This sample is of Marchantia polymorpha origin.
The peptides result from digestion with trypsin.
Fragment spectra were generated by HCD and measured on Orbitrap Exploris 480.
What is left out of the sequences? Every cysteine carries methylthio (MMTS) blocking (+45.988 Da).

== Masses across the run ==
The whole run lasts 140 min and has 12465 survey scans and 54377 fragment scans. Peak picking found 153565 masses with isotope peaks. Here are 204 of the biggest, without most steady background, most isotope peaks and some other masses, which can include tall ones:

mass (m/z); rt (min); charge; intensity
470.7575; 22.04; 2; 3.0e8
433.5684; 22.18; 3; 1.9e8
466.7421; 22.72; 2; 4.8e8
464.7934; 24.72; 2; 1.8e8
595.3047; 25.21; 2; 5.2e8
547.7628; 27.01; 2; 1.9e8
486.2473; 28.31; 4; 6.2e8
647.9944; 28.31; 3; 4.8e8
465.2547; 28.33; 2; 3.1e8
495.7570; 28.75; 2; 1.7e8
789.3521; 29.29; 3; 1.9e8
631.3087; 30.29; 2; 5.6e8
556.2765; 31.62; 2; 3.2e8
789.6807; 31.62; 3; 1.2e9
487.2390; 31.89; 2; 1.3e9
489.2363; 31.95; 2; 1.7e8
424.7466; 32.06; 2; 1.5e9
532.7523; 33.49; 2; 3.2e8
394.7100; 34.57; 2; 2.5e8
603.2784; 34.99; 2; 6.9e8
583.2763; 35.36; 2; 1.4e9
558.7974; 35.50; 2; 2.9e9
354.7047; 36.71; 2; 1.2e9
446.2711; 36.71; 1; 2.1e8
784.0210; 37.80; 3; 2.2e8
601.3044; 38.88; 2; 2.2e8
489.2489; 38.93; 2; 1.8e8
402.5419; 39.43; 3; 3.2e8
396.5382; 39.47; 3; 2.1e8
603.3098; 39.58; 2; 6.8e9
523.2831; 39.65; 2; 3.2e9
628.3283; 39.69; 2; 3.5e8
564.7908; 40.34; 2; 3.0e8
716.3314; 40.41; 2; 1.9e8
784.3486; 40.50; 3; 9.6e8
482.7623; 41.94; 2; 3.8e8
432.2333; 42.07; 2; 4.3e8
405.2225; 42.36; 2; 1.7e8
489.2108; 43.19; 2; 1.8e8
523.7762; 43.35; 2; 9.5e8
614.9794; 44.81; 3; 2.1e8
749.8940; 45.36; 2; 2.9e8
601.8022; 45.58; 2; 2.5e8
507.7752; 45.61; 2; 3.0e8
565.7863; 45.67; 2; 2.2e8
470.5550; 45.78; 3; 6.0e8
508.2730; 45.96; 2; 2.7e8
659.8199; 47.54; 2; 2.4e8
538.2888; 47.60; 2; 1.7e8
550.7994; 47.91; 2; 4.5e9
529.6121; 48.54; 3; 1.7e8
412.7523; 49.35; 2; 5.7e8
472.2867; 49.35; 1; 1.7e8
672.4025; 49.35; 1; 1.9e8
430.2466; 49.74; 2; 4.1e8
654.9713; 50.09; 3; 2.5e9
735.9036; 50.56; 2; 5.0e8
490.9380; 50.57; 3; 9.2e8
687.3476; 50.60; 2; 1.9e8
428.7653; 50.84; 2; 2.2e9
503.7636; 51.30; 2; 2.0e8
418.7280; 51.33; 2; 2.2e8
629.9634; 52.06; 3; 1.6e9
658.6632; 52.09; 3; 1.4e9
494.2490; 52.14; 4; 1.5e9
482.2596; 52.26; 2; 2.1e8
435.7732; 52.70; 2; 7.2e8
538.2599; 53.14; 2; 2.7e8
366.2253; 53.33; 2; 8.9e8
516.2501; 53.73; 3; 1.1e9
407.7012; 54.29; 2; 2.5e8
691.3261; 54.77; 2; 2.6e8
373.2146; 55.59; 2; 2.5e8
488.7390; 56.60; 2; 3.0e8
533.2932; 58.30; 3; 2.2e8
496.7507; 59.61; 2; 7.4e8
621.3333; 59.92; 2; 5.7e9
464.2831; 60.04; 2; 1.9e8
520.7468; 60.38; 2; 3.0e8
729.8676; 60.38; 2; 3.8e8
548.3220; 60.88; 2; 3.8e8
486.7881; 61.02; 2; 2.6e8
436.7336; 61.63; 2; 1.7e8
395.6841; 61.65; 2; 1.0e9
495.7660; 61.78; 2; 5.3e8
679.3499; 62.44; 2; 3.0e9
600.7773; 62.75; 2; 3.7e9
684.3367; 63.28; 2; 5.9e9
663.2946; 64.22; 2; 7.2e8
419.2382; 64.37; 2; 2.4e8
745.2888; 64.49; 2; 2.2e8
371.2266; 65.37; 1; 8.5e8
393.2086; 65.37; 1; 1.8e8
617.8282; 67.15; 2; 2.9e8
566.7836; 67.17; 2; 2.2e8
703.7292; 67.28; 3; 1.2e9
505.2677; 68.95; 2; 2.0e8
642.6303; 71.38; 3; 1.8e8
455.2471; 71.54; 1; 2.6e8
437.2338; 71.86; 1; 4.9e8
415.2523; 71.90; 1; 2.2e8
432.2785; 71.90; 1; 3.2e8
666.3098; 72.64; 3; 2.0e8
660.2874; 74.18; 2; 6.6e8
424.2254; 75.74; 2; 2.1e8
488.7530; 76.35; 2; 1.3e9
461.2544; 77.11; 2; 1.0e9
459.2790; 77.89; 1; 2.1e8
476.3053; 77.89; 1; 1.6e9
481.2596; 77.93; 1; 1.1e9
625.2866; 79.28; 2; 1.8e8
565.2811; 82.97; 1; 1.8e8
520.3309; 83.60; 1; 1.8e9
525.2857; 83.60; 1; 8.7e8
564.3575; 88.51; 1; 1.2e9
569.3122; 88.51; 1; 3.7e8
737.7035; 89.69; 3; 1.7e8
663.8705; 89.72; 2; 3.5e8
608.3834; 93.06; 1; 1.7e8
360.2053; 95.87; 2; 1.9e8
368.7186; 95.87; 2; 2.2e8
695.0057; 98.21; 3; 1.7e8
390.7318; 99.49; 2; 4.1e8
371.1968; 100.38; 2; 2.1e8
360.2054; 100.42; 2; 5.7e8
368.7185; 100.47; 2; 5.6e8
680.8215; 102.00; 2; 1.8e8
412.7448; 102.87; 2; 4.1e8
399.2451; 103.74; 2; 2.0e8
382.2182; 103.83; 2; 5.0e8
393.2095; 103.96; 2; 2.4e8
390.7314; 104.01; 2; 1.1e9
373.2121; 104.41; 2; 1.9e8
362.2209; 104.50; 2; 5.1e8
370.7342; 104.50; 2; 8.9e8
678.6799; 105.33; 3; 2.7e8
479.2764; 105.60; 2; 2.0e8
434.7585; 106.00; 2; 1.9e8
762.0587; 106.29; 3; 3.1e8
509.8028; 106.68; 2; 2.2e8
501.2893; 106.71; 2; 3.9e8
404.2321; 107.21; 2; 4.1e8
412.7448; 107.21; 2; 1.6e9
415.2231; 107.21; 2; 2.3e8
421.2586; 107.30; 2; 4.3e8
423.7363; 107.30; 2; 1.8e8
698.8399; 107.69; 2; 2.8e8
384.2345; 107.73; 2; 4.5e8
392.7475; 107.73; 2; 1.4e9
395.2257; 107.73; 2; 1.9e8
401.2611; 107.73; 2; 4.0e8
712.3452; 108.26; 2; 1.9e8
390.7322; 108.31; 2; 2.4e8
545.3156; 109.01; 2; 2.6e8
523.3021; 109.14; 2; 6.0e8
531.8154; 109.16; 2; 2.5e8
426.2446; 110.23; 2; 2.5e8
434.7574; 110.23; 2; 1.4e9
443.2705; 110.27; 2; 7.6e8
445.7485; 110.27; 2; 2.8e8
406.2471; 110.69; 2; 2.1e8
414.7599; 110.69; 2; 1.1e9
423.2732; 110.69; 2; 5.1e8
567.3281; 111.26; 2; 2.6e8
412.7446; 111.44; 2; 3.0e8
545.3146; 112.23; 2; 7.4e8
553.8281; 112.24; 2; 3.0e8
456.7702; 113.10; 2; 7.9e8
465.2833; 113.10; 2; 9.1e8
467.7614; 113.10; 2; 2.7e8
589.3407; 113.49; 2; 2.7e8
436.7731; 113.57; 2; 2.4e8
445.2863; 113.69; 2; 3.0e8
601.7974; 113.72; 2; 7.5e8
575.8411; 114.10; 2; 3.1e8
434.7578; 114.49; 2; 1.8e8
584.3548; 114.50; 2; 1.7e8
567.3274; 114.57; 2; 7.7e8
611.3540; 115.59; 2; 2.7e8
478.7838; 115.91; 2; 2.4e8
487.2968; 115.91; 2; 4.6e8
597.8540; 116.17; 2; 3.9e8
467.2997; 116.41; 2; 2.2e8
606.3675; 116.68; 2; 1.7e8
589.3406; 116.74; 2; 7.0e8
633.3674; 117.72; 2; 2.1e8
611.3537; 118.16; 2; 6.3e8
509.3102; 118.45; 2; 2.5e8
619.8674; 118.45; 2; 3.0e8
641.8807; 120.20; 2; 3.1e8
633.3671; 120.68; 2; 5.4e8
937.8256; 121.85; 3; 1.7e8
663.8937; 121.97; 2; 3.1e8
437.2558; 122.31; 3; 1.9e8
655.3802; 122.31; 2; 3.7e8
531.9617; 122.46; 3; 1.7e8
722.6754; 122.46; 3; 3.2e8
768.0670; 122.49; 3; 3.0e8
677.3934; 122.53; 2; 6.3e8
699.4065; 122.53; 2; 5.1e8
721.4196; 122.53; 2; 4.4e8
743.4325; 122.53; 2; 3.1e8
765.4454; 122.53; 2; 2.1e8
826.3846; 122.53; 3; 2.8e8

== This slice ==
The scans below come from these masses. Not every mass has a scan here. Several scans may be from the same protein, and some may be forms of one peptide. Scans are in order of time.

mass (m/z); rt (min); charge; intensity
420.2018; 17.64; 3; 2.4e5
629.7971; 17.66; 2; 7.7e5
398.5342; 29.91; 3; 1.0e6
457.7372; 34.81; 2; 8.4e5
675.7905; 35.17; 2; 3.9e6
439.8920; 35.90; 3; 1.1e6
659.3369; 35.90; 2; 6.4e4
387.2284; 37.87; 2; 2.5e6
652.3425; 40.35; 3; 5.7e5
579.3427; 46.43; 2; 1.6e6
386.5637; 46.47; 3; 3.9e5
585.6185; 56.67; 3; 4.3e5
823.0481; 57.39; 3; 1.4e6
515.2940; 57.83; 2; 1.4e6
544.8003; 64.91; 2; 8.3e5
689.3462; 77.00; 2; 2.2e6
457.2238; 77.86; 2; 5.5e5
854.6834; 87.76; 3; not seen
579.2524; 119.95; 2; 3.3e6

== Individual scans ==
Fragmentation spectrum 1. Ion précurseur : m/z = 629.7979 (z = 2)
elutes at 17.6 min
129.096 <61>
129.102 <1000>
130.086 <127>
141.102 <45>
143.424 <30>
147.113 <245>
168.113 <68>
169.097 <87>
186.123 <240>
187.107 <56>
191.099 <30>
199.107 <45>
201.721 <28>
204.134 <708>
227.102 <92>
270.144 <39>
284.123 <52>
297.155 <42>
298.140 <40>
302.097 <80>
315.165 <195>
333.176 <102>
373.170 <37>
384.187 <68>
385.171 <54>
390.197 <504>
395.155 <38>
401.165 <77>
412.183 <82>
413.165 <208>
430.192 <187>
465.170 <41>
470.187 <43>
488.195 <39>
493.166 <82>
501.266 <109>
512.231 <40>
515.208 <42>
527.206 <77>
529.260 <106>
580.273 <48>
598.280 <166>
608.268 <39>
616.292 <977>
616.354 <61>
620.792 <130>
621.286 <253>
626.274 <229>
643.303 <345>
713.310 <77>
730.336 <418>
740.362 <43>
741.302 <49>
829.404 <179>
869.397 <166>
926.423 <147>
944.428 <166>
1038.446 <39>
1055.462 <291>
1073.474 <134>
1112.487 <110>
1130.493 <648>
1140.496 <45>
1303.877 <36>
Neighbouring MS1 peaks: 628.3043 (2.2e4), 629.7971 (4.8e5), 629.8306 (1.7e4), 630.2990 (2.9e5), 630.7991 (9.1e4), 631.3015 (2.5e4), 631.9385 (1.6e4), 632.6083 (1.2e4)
Best candidate: KGEDVNPEGEGK, high, 99%
Source protein: CBM20 domain-containing protein (Mp_7g15630, A0AAF6C015)
Annotated peaks:
y1-H2O	129.102
y1-NH3	130.086
y1	147.113
b2-H2O	168.113
b2-NH3	169.097
b2	186.123
y2-NH3	187.107
internal PE-CO	199.107
y2	204.134
internal PE	227.102
internal PEG	284.123
b3-H2O	297.155
b3-NH3	298.140
internal GED	302.097
b3	315.165
y3	333.176
y4-NH3	373.170
y4	390.197
internal GEDV	401.165
b4-H2O	412.183
b4-NH3	413.165
b4	430.192
internal PEGEG	470.187
a5	501.266
b5-NH3	512.231
b5	529.260
y6-H2O	598.280
y6	616.292
parent-H2O(2+)	620.792
parent-NH3(2+)	621.286
b6-NH3	626.274
b6	643.303
y7-NH3	713.310
y7	730.336
b7	740.362
y8	829.404
b8	869.397
b9	926.423
y9	944.428
b10	1055.462
y10	1073.474
b11	1112.487
y11	1130.493

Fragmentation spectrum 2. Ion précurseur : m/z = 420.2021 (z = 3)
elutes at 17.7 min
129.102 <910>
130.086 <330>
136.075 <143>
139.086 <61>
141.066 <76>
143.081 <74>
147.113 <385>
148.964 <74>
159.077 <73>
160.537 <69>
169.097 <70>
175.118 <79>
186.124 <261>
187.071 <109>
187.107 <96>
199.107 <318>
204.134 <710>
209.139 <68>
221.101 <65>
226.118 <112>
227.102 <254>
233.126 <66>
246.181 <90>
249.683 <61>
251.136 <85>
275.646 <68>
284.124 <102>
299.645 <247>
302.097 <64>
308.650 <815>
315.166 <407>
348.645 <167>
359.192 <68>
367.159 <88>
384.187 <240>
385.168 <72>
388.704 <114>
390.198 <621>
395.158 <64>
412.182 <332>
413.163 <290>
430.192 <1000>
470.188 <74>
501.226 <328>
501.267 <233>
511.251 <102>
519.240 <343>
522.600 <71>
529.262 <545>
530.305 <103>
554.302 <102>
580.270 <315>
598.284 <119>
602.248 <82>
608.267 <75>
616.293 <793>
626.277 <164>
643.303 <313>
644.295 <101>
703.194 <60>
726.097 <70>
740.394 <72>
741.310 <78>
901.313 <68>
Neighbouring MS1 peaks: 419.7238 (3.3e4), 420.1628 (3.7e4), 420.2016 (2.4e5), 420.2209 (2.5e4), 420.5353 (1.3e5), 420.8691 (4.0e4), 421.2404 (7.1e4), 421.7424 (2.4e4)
The same neutral mass as scan 1, in a different charge state and at about the same time. The peaks in common include that scan's b3, b4, b5, b6, y1, y2, y4 and y6.
Best candidate: KGEDVNPEGEGK, high, 99%
Source protein: CBM20 domain-containing protein (Mp_7g15630, A0AAF6C015)
Annotated peaks:
y1-H2O	129.102
y1-NH3	130.086
y1	147.113
internal GE-CO	159.077
b2-NH3	169.097
b2	186.124
internal GE	187.071
y2-NH3	187.107
internal PE-CO	199.107
y2	204.134
internal PE	227.102
internal PEG	284.124
y6-H2O(2+)	299.645
internal GED	302.097
y6(2+)	308.650
b3	315.166
y4	390.198
b4-H2O	412.182
b4-NH3	413.163
b4	430.192
internal PEGEG	470.188
y5-H2O	501.226
a5	501.267
b5-H2O	511.251
y5	519.240
b5	529.262
y6-H2O	598.284
y6	616.293
b6-NH3	626.277
b6	643.303

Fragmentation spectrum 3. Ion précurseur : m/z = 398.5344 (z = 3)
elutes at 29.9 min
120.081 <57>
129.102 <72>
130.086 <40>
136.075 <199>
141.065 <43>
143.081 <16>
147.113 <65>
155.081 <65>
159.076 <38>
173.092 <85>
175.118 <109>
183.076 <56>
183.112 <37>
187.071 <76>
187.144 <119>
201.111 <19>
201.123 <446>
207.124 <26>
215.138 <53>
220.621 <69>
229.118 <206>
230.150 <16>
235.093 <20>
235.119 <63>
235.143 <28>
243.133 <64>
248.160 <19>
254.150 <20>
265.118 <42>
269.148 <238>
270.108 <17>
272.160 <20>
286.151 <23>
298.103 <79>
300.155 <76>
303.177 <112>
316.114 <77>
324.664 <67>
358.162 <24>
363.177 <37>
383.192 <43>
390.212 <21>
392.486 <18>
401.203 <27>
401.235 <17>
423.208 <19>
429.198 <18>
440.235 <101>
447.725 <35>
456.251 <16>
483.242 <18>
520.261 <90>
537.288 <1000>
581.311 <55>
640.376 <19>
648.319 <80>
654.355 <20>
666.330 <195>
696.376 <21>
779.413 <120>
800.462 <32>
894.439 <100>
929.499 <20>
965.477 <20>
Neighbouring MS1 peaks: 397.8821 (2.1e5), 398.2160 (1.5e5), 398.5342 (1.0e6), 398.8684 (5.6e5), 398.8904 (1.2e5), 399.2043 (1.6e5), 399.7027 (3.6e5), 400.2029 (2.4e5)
Best candidate: VEADLEPHQR, high, 99%
Source protein: CBM20 domain-containing protein (Mp_7g15630, A0AAF6C015)
Annotated peaks:
internal AD-CO	159.076
y1	175.118
internal AD	187.071
a2	201.123
internal PH-CO	207.124
internal LE-CO	215.138
y3(2+)	220.621
b2	229.118
internal PH	235.119
internal LE	243.133
y4(2+)	269.148
a3	272.160
y2-NH3	286.151
internal EAD-H2O	298.103
b3	300.155
y2	303.177
internal EAD	316.114
y5-H2O(2+)	324.664
internal DLE	358.162
internal PHQ	363.177
y6(2+)	390.212
y3-NH3	423.208
internal EADL	429.198
y3	440.235
y7(2+)	447.725
y8(2+)	483.242
y4-NH3	520.261
y4	537.288
y5-H2O	648.319
y5	666.330
y6	779.413
y7	894.439
y8	965.477

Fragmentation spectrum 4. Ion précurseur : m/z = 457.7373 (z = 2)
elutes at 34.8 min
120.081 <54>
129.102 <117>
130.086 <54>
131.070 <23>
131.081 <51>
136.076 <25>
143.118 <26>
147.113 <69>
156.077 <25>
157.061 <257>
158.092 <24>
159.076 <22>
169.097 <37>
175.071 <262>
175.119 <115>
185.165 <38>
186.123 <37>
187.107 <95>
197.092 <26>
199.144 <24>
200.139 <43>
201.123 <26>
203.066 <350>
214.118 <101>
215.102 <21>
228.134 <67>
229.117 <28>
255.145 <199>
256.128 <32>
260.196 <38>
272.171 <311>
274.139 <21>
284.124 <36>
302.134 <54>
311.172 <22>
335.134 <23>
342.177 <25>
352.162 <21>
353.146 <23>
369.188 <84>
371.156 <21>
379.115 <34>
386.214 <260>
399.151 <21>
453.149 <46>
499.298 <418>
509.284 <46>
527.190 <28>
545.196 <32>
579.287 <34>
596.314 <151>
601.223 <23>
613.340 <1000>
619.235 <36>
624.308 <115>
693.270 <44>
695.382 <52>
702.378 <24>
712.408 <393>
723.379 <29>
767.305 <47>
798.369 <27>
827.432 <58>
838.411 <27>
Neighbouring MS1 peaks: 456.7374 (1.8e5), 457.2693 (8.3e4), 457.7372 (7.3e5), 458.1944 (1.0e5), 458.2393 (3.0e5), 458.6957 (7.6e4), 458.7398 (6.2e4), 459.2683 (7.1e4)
Best candidate: SDVNLNPR, high, 99%
Source protein: CBM20 domain-containing protein (Mp_7g15630, A0AAF6C015)
Annotated peaks:
y1-NH3	158.092
a2	175.071
y1	175.119
internal VN-CO	186.123
internal DV-CO	187.107
internal NL-CO	200.139
b2	203.066
internal VN	214.118
internal DV	215.102
internal NL	228.134
y2-NH3	255.145
y2	272.171
a3	274.139
b3-H2O	284.124
b3	302.134
internal NLN	342.177
y3-NH3	369.188
y3	386.214
b4-NH3	399.151
y4	499.298
y5-NH3	596.314
y5	613.340
y6-NH3	695.382
y6	712.408
y7	827.432

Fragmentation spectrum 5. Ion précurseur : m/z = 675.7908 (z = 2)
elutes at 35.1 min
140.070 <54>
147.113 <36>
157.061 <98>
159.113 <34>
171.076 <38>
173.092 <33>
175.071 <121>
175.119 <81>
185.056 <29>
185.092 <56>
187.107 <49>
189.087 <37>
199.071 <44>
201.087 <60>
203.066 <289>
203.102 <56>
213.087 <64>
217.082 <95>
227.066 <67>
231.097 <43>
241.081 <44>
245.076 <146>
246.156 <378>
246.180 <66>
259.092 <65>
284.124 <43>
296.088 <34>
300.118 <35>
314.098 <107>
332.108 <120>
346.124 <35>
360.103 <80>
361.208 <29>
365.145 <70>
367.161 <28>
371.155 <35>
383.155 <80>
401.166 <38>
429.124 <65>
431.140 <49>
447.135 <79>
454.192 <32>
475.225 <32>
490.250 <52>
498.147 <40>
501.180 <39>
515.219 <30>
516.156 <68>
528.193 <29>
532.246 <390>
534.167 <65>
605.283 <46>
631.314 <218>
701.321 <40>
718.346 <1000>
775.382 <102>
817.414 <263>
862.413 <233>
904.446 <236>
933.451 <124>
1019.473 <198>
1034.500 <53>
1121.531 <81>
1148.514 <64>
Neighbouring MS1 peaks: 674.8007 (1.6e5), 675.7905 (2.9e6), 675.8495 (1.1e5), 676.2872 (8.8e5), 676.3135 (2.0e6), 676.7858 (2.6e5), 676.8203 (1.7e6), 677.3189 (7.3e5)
Best candidate: SDEDSVSVGNDAR, high, 99%
Source protein: CBM20 domain-containing protein (Mp_7g15630, A0AAF6C015)
Annotated peaks:
internal SV-CO	159.113
a2	175.071
y1	175.119
b2-H2O	185.056
internal SV	187.107
b2	203.066
internal DE-CO	217.082
internal DE-H2O	227.066
internal DE	245.076
y2	246.156
b3-H2O	314.098
b3	332.108
internal DED	360.103
b4-H2O	429.124
b4	447.135
y4	475.225
y5-NH3	515.219
b5-H2O	516.156
y5	532.246
b5	534.167
y6	631.314
y7-NH3	701.321
y7	718.346
y8	817.414
y9	904.446
y10	1019.473
y11	1148.514

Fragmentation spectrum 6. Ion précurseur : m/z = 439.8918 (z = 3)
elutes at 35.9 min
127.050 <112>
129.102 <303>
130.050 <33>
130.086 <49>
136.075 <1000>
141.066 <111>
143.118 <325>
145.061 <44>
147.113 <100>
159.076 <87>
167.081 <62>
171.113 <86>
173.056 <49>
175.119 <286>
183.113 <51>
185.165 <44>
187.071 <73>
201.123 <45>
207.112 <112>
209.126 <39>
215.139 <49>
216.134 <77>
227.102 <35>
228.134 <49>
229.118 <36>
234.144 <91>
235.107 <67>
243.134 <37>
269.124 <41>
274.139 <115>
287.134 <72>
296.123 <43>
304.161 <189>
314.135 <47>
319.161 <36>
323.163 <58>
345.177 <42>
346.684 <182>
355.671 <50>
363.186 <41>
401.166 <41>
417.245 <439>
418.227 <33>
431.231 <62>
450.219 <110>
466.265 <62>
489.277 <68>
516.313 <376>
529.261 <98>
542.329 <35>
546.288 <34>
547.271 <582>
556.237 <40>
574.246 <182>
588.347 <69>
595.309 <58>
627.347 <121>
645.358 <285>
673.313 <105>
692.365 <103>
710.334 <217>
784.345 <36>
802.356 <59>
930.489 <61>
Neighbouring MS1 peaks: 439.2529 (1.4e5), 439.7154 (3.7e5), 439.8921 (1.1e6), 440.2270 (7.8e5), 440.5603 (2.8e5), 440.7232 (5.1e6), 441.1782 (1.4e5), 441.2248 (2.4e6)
Best candidate: GDSKGEVEVIER, high, 99%
Source protein: CBM20 domain-containing protein (Mp_7g15630, A0AAF6C015)
Annotated peaks:
a2	145.061
b2	173.056
y1	175.119
y3(2+)	209.126
y2-NH3	287.134
y2	304.161
y3	417.245
y4	516.313
b6-H2O	556.237
b6	574.246
y5-H2O	627.347
y5	645.358
b7	673.313
b8-H2O	784.345
b8	802.356
y8	930.489

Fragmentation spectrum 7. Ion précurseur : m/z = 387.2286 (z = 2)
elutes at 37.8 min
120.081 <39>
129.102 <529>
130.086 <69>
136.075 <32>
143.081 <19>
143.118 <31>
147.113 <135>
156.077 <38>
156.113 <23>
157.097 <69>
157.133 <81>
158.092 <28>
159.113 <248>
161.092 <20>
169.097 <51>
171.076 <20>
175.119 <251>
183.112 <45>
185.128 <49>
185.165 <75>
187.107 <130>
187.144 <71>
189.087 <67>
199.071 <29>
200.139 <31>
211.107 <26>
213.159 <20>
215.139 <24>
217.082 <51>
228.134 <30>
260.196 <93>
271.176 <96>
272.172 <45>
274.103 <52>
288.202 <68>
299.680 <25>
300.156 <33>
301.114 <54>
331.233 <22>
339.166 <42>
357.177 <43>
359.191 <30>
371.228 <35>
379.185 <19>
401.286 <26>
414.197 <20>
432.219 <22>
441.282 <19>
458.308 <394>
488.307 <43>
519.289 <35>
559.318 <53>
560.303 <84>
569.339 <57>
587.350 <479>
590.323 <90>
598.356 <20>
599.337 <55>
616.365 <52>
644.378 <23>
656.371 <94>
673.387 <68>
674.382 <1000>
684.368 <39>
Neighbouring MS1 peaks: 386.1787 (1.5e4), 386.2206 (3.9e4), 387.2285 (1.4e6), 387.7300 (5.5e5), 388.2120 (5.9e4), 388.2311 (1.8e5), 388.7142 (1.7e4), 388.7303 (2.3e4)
Best candidate: VSEGIIR, high, 99%
Source protein: a variant or close relative of Uncharacterized protein (Mp_4g07930, A0AAF6B7L0)
Annotated peaks:
y1-NH3	158.092
a2	159.113
b2-H2O	169.097
y1	175.119
b2	187.107
internal SE-CO	189.087
internal SE-H2O	199.071
internal SE	217.082
y2-NH3	271.176
internal SEG	274.103
y2	288.202
internal EGI	300.156
y3	401.286
y4-NH3	441.282
y4	458.308
y5-H2O	569.339
y5	587.350
b6	599.337
y6-H2O	656.371
y6	674.382

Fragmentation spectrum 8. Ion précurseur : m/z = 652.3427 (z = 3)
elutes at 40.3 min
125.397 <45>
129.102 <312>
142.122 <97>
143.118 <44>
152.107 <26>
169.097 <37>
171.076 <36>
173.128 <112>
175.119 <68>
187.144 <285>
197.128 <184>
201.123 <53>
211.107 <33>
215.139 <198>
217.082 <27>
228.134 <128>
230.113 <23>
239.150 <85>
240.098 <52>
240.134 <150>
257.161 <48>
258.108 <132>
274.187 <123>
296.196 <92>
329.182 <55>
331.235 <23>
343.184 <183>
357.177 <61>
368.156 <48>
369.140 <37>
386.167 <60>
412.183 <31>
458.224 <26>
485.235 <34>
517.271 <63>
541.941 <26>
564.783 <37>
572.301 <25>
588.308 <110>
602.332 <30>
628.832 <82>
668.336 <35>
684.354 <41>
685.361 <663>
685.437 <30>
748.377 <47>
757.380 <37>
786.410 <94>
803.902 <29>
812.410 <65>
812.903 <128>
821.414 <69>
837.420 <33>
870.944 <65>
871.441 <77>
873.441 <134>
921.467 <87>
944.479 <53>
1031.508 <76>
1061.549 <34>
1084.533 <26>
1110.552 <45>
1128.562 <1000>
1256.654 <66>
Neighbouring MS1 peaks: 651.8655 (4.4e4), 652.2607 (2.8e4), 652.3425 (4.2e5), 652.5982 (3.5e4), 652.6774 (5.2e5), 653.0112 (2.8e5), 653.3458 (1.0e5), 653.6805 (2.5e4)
Best candidate: ITVQEQKPSASTPANEVR, high, 99%
Source protein: CBM20 domain-containing protein (Mp_7g15630, A0AAF6C015)
Annotated peaks:
internal PA	169.097
internal TV-CO	173.128
y1	175.119
a2	187.144
b2-H2O	197.128
internal TV	201.123
b2	215.139
internal VQ	228.134
internal QE-CO	230.113
internal QE-H2O	240.098
y2-NH3	257.161
internal QE	258.108
y2	274.187
b3-H2O	296.196
internal TVQ	329.182
y6(2+)	343.184
internal VQE	357.177
internal QEQ-H2O	368.156
internal QEQ	386.167
internal PANE	412.183
internal TVQE	458.224
internal VQEQ	485.235
y4	517.271
y11(2+)	564.783
y5	588.308
y12(2+)	628.832
y6-NH3	668.336
b13(2+)	684.354
y6	685.361
y14-H2O(2+)	748.377
y14(2+)	757.380
y7	786.410
y15-H2O(2+)	812.410
y15-NH3(2+)	812.903
y15(2+)	821.414
y16(2+)	870.944
y16(2+) M+1	871.441
y8	873.441
y17(2+)	921.467
y9	944.479
y10	1031.508
y11-H2O	1110.552
y11	1128.562
y12	1256.654

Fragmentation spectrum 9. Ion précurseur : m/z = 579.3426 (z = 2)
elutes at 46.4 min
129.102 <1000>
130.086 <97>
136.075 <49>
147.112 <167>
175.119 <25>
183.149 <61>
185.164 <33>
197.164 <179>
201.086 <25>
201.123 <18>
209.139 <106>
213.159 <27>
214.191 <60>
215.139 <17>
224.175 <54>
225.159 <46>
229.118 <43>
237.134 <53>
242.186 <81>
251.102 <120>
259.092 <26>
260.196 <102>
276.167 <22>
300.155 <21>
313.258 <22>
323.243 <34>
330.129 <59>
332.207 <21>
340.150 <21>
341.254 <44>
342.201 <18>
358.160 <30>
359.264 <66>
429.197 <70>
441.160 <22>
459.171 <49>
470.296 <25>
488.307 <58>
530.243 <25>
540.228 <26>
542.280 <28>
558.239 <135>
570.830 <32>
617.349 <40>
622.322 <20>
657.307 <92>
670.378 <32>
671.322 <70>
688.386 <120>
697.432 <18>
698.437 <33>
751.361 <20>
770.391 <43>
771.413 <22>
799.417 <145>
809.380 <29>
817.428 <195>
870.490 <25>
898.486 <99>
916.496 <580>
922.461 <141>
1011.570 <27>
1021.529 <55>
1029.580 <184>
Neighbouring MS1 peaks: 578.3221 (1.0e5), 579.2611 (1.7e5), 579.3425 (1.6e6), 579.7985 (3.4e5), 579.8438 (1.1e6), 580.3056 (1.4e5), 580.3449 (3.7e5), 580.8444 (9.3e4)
Best candidate: KIVEAEEVLK, high, 99%
Source protein: CBM20 domain-containing protein (Mp_7g15630, A0AAF6C015)
Annotated peaks:
y1-H2O	129.102
y1-NH3	130.086
y1	147.112
internal IV-CO	185.164
internal EA	201.086
internal VE-CO	201.123
internal IV	213.159
a2	214.191
b2-H2O	224.175
b2-NH3	225.159
internal VE	229.118
b2	242.186
internal EE	259.092
y2	260.196
internal VEA	300.155
a3	313.258
b3-H2O	323.243
internal EAE	330.129
internal EEV-H2O	340.150
b3	341.254
internal IVE	342.201
internal EEV	358.160
y3	359.264
internal VEAE	429.197
internal EAEE	459.171
b4	470.296
y4	488.307
parent-NH3(2+)	570.830
y5	617.349
b6	670.378
y6	688.386
b7	799.417
y7	817.428
a8	870.490
b8	898.486
y8	916.496
b9	1011.570
y9	1029.580

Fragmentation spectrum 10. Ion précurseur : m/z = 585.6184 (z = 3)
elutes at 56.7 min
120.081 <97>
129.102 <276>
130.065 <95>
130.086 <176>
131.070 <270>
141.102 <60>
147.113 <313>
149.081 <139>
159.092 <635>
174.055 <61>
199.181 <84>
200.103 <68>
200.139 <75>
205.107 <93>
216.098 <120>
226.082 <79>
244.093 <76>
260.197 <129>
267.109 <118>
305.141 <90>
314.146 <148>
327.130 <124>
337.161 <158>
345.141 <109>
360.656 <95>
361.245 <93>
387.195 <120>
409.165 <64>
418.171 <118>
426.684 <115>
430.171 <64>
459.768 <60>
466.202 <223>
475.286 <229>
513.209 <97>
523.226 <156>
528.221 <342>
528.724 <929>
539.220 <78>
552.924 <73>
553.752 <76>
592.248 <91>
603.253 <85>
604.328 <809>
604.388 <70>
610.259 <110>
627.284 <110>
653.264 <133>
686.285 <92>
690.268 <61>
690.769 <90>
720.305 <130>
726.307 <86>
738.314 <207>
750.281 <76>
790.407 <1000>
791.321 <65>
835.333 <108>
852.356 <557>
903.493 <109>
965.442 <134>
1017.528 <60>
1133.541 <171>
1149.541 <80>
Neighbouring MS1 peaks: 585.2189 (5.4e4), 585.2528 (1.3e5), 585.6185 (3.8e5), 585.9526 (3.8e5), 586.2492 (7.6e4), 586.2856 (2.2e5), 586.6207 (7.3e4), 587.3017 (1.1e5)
Best candidate: AQHEGSQNLWENTIK, high, 99%
Source protein: CBM20 domain-containing protein (Mp_7g15630, A0AAF6C015)
Annotated peaks:
y1-H2O	129.102
y1-NH3	130.086
y1	147.113
W immonium	159.092
b2	200.103
internal SQ	216.098
internal EN-H2O	226.082
internal EN	244.093
y2	260.197
internal HE	267.109
internal ENT-H2O	327.130
b3	337.161
internal ENT	345.141
b7-H2O(2+)	360.656
y3	361.245
y6-NH3(2+)	387.195
b8-NH3(2+)	418.171
b8(2+)	426.684
internal WEN	430.171
b4	466.202
y4	475.286
b5	523.226
b6-H2O	592.248
y5	604.328
b6	610.259
b7-H2O	720.305
b7	738.314
y6	790.407
b8-NH3	835.333
b8	852.356
y7	903.493
b9	965.442
y8	1017.528

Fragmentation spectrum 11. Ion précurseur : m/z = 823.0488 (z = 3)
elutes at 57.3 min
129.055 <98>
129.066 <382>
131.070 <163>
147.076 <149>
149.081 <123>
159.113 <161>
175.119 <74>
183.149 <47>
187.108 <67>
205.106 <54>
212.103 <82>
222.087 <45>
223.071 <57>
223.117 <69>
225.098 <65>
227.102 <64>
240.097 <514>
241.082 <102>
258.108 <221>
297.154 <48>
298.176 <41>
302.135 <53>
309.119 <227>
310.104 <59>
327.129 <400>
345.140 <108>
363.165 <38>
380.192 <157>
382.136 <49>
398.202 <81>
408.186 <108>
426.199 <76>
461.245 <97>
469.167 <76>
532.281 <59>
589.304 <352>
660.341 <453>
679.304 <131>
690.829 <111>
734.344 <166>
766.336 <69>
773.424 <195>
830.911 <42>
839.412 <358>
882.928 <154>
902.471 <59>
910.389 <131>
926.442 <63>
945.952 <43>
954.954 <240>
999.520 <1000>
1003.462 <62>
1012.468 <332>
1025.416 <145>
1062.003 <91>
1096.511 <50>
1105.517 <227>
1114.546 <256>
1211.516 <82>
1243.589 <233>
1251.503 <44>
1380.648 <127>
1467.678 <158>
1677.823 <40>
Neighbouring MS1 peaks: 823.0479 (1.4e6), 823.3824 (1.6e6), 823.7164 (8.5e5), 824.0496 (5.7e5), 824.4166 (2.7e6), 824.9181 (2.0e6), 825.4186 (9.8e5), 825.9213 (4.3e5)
Best candidate: EQSVDGSSPISHEDPEIAGAAQSR, high, 99%
Source protein: CBM20 domain-containing protein (Mp_7g15630, A0AAF6C015)
Annotated peaks:
internal AG	129.066
internal SV-CO	159.113
y1	175.119
internal SV	187.108
internal SH	225.098
internal PE	227.102
b2-H2O	240.097
b2-NH3	241.082
b2	258.108
internal SPI	298.176
internal SVD	302.135
b3-H2O	327.129
b3	345.140
internal HED	382.136
b4-H2O	426.199
y4	461.245
internal SHED	469.167
y5	532.281
y6	589.304
y7	660.341
internal PISHED	679.304
y13(2+)	690.829
y14(2+)	734.344
y8	773.424
y16(2+)	839.412
y17(2+)	882.928
y9	902.471
y18(2+)	926.442
y19-H2O(2+)	945.952
y19(2+)	954.954
y10	999.520
y20-H2O(2+)	1003.462
y20(2+)	1012.468
y21(2+)	1062.003
y22-H2O(2+)	1096.511
y22(2+)	1105.517
y11	1114.546
y12	1243.589
y13	1380.648
y14	1467.678
y16	1677.823

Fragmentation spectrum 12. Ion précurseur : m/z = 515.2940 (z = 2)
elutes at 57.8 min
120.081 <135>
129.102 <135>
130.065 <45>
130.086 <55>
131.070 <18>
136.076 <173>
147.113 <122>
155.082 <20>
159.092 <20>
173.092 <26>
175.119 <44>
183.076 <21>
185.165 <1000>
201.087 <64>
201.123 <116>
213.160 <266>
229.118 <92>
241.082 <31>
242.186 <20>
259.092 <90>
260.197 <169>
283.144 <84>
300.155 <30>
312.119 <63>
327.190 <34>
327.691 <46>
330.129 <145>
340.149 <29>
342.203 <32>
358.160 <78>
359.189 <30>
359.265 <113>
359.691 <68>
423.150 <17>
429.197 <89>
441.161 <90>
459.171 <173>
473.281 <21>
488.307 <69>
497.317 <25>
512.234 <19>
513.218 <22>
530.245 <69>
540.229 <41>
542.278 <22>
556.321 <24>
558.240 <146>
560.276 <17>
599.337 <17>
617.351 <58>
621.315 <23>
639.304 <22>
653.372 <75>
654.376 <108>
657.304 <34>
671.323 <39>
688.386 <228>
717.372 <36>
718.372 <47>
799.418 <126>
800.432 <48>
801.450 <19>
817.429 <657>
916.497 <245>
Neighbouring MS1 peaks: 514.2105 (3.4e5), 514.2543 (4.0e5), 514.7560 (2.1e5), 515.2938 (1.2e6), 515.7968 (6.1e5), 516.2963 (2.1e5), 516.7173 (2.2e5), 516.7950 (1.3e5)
Against scan 9, the neutral mass is about 128.10 Da lighter. The peaks in common include scan 9's y1, y2, y3, y4, y5, y6, y7 and y8. Moved by the same mass: that scan's b3 to 213.160 (b2 here), b4 to 342.203 (b3 here), b6 to 542.278 (b5 here), b7 to 671.323 (b6 here).
Best candidate: IVEAEEVLK, high, 99%
Source protein: CBM20 domain-containing protein (Mp_7g15630, A0AAF6C015)
Annotated peaks:
y1-H2O	129.102
y1-NH3	130.086
y1	147.113
internal EA-CO	173.092
internal EA-H2O	183.076
a2	185.165
internal EA	201.087
internal VE-CO	201.123
b2	213.160
internal VE	229.118
internal EE-H2O	241.082
y2-H2O	242.186
internal EE	259.092
y2	260.197
internal VEA	300.155
internal EAE-H2O	312.119
internal EAE	330.129
internal EEV-H2O	340.149
b3	342.203
internal EEV	358.160
y3	359.265
internal VEAE	429.197
internal EAEE	459.171
y4	488.307
b5	542.278
y5-H2O	599.337
y5	617.351
b6	671.323
y6	688.386
y7-H2O	799.418
y7	817.429
y8	916.497

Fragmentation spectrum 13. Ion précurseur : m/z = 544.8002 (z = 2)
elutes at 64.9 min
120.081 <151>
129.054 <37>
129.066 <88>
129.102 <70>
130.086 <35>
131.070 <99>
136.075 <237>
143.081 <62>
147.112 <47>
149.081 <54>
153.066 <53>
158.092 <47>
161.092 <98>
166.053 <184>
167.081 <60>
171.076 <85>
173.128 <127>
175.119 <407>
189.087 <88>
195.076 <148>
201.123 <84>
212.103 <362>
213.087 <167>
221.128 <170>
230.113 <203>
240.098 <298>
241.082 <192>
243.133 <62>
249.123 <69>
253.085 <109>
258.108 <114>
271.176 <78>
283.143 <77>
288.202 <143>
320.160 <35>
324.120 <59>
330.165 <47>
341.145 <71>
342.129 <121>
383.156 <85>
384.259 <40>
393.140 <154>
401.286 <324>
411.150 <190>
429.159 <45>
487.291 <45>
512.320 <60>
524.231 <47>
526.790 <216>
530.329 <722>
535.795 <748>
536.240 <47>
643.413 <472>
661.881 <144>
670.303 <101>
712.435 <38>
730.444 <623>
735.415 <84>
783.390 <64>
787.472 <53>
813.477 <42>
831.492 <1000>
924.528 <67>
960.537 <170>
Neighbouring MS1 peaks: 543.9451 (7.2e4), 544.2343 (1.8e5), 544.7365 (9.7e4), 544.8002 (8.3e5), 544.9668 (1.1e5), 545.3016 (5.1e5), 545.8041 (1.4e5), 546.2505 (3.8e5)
Best candidate: QETSLELIR, high, 99%
Source protein: CBM20 domain-containing protein (Mp_7g15630, A0AAF6C015)
Annotated peaks:
y1-NH3	158.092
internal TS-CO	161.092
internal TS-H2O	171.076
internal SL-CO	173.128
y1	175.119
internal TS	189.087
internal SL	201.123
a2	230.113
b2-H2O	240.098
b2-NH3	241.082
internal LE	243.133
b2	258.108
y2-NH3	271.176
y2	288.202
internal SLE	330.165
b3-H2O	341.145
b3-NH3	342.129
y3-NH3	384.259
y3	401.286
b4-NH3	429.159
y4-H2O	512.320
y4	530.329
parent-H2O(2+)	535.795
y5	643.413
b6-H2O	670.303
y6-H2O	712.435
y6	730.444
b7-H2O	783.390
y7-H2O	813.477
y7	831.492
y8	960.537

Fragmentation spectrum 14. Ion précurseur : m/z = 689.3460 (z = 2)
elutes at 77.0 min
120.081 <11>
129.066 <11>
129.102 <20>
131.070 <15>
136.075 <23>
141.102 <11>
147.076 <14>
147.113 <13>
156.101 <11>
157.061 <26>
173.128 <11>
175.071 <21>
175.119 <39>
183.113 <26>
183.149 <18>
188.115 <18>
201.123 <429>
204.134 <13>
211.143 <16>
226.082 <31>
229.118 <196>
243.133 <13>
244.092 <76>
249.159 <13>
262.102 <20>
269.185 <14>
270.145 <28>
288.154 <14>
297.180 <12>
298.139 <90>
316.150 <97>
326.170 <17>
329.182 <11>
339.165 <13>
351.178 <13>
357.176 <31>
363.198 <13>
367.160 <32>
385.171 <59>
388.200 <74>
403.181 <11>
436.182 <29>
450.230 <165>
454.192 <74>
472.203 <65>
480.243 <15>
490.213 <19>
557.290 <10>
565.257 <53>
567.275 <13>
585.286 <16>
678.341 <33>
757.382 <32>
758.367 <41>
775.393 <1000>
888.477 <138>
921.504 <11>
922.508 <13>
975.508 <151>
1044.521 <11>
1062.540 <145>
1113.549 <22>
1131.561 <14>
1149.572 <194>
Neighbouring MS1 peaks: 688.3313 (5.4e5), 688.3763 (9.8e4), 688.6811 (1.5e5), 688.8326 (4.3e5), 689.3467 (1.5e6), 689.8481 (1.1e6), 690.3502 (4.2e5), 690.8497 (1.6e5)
Best candidate: DLSSSLPLDSSTR, high, 99%
Source protein: CBM20 domain-containing protein (Mp_7g15630, A0AAF6C015)
Annotated peaks:
internal SS-CO	147.076
internal SS-H2O	157.061
internal SS	175.071
y1	175.119
internal LP-CO	183.149
a2	201.123
internal LP	211.143
b2	229.118
internal SSS-H2O	244.092
internal SSS	262.102
a3	288.154
b3-H2O	298.139
b3	316.150
internal PLD	326.170
y3	363.198
b4-H2O	385.171
y7(2+)	388.200
b4	403.181
y4	450.230
b5-H2O	472.203
b5	490.213
y5	565.257
b6-H2O	585.286
y6	678.341
y7-H2O	757.382
y7-NH3	758.367
y7	775.393
y8	888.477
y9	975.508
y10-H2O	1044.521
y10	1062.540
y11-H2O	1131.561
y11	1149.572

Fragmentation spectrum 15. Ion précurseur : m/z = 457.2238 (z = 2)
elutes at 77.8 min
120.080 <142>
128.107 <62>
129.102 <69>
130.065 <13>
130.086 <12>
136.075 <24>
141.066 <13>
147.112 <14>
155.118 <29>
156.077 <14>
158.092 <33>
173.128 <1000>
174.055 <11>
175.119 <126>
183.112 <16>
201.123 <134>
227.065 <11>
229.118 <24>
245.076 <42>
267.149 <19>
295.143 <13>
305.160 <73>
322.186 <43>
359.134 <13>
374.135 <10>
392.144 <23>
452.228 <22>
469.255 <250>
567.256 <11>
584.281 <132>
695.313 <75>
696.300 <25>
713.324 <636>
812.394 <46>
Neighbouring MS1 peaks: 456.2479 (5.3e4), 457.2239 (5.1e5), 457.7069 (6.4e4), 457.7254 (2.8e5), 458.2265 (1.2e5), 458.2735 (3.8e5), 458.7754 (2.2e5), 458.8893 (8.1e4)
Best candidate: TVEDFFR, high, 99%
Source protein: CBM20 domain-containing protein (Mp_7g15630, A0AAF6C015)
Annotated peaks:
F immonium	120.080
y1-NH3	158.092
a2	173.128
y1	175.119
b2-H2O	183.112
b2	201.123
internal ED-H2O	227.065
internal VE	229.118
internal ED	245.076
internal FF-CO	267.149
internal FF	295.143
y2-NH3	305.160
y2	322.186
internal EDF-H2O	374.135
internal EDF	392.144
y3-NH3	452.228
y3	469.255
y4-NH3	567.256
y4	584.281
y5-H2O	695.313
y5-NH3	696.300
y5	713.324
y6	812.394

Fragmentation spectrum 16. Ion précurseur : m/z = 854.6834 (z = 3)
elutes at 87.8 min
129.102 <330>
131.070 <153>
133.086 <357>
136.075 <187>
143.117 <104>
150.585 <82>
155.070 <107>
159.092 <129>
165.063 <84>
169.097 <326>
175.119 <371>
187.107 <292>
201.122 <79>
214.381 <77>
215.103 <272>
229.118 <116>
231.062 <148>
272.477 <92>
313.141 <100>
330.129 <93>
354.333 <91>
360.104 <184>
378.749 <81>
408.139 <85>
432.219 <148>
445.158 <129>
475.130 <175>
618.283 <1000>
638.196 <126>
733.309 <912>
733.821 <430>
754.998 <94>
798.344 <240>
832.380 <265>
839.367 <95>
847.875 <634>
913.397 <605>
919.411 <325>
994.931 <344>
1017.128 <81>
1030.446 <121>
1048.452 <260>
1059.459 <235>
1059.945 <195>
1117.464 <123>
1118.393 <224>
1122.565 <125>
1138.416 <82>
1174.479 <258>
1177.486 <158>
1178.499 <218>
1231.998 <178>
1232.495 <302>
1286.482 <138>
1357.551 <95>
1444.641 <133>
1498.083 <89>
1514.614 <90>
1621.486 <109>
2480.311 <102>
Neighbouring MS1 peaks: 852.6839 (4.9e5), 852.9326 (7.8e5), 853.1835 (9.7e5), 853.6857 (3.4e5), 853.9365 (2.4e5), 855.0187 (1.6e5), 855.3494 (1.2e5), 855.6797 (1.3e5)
Best candidate: no confident match

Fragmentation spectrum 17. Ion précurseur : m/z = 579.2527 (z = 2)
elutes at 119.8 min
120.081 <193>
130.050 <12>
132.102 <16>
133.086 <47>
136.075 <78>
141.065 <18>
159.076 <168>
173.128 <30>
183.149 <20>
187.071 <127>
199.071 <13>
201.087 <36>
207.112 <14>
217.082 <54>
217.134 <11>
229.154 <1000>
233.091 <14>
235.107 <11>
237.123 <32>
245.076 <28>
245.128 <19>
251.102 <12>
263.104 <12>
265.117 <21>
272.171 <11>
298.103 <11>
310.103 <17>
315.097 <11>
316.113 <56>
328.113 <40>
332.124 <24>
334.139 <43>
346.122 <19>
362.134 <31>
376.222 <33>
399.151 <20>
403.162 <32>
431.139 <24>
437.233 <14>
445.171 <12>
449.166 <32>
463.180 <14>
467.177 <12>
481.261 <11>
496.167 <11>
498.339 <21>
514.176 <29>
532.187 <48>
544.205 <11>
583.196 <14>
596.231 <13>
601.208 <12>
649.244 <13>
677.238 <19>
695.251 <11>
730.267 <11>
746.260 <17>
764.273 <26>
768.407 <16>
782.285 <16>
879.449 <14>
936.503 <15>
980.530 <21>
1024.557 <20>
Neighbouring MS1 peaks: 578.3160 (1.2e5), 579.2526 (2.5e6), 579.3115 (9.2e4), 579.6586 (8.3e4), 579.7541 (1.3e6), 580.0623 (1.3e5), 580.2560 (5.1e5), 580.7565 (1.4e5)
Best candidate: DAEDTYSFPL, high, 99%
Source protein: Uncharacterized protein (Mp_4g07930, A0AAF6B7L0)
Annotated peaks:
F immonium	120.081
y1	132.102
Y immonium	136.075
a2	159.076
b2	187.071
internal DT-H2O	199.071
internal AE	201.087
internal SF-CO	207.112
internal DT	217.082
internal FP-CO	217.134
y2	229.154
internal YS-H2O	233.091
internal SF	235.107
internal TY-CO	237.123
internal ED	245.076
internal FP	245.128
internal YS	251.102
internal TY	265.117
b3-H2O	298.103
b3	316.113
internal EDT-H2O	328.113
internal EDT	346.122
y3	376.222
b4	431.139
internal DTYS	467.177
b5-H2O	514.176
b5	532.187
b6-H2O	677.238
b6	695.251
b7-H2O	764.273
b7	782.285

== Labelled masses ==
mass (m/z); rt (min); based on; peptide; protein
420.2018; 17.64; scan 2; KGEDVNPEGEGK; CBM20 domain-containing protein (A0AAF6C015)
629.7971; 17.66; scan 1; KGEDVNPEGEGK; CBM20 domain-containing protein (A0AAF6C015)
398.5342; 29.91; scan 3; VEADLEPHQR; CBM20 domain-containing protein (A0AAF6C015)
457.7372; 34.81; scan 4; SDVNLNPR; CBM20 domain-containing protein (A0AAF6C015)
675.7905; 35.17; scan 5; SDEDSVSVGNDAR; CBM20 domain-containing protein (A0AAF6C015)
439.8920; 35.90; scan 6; GDSKGEVEVIER; CBM20 domain-containing protein (A0AAF6C015)
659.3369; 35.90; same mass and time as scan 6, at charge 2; GDSKGEVEVIER; CBM20 domain-containing protein (A0AAF6C015)
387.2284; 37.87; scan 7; VSEGIIR; a variant or close relative of Uncharacterized protein (A0AAF6B7L0)
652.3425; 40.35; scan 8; ITVQEQKPSASTPANEVR; CBM20 domain-containing protein (A0AAF6C015)
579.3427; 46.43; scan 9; KIVEAEEVLK; CBM20 domain-containing protein (A0AAF6C015)
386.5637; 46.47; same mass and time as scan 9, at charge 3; KIVEAEEVLK; CBM20 domain-containing protein (A0AAF6C015)
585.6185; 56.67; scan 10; AQHEGSQNLWENTIK; CBM20 domain-containing protein (A0AAF6C015)
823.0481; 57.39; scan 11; EQSVDGSSPISHEDPEIAGAAQSR; CBM20 domain-containing protein (A0AAF6C015)
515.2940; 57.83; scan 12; IVEAEEVLK; CBM20 domain-containing protein (A0AAF6C015)
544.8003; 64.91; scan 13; QETSLELIR; CBM20 domain-containing protein (A0AAF6C015)
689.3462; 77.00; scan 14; DLSSSLPLDSSTR; CBM20 domain-containing protein (A0AAF6C015)
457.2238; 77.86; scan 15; TVEDFFR; CBM20 domain-containing protein (A0AAF6C015)
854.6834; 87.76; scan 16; unknown; -
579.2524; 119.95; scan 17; DAEDTYSFPL; Uncharacterized protein (A0AAF6B7L0)

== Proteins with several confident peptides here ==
- Scans 1, 2, 3, 4, 5, 6, 8, 9, 10, 11, 12, 13, 14 and 15: 13 peptides of CBM20 domain-containing protein (Mp_7g15630, A0AAF6C015). These scans cover residues 80-121, 141-147, 207-253, 356-376, 498-507, 531-545 and 586-594 of its 1428 residues.
- Scans 7 and 17: 2 peptides of Uncharacterized protein (Mp_4g07930, A0AAF6B7L0) or of its close relatives.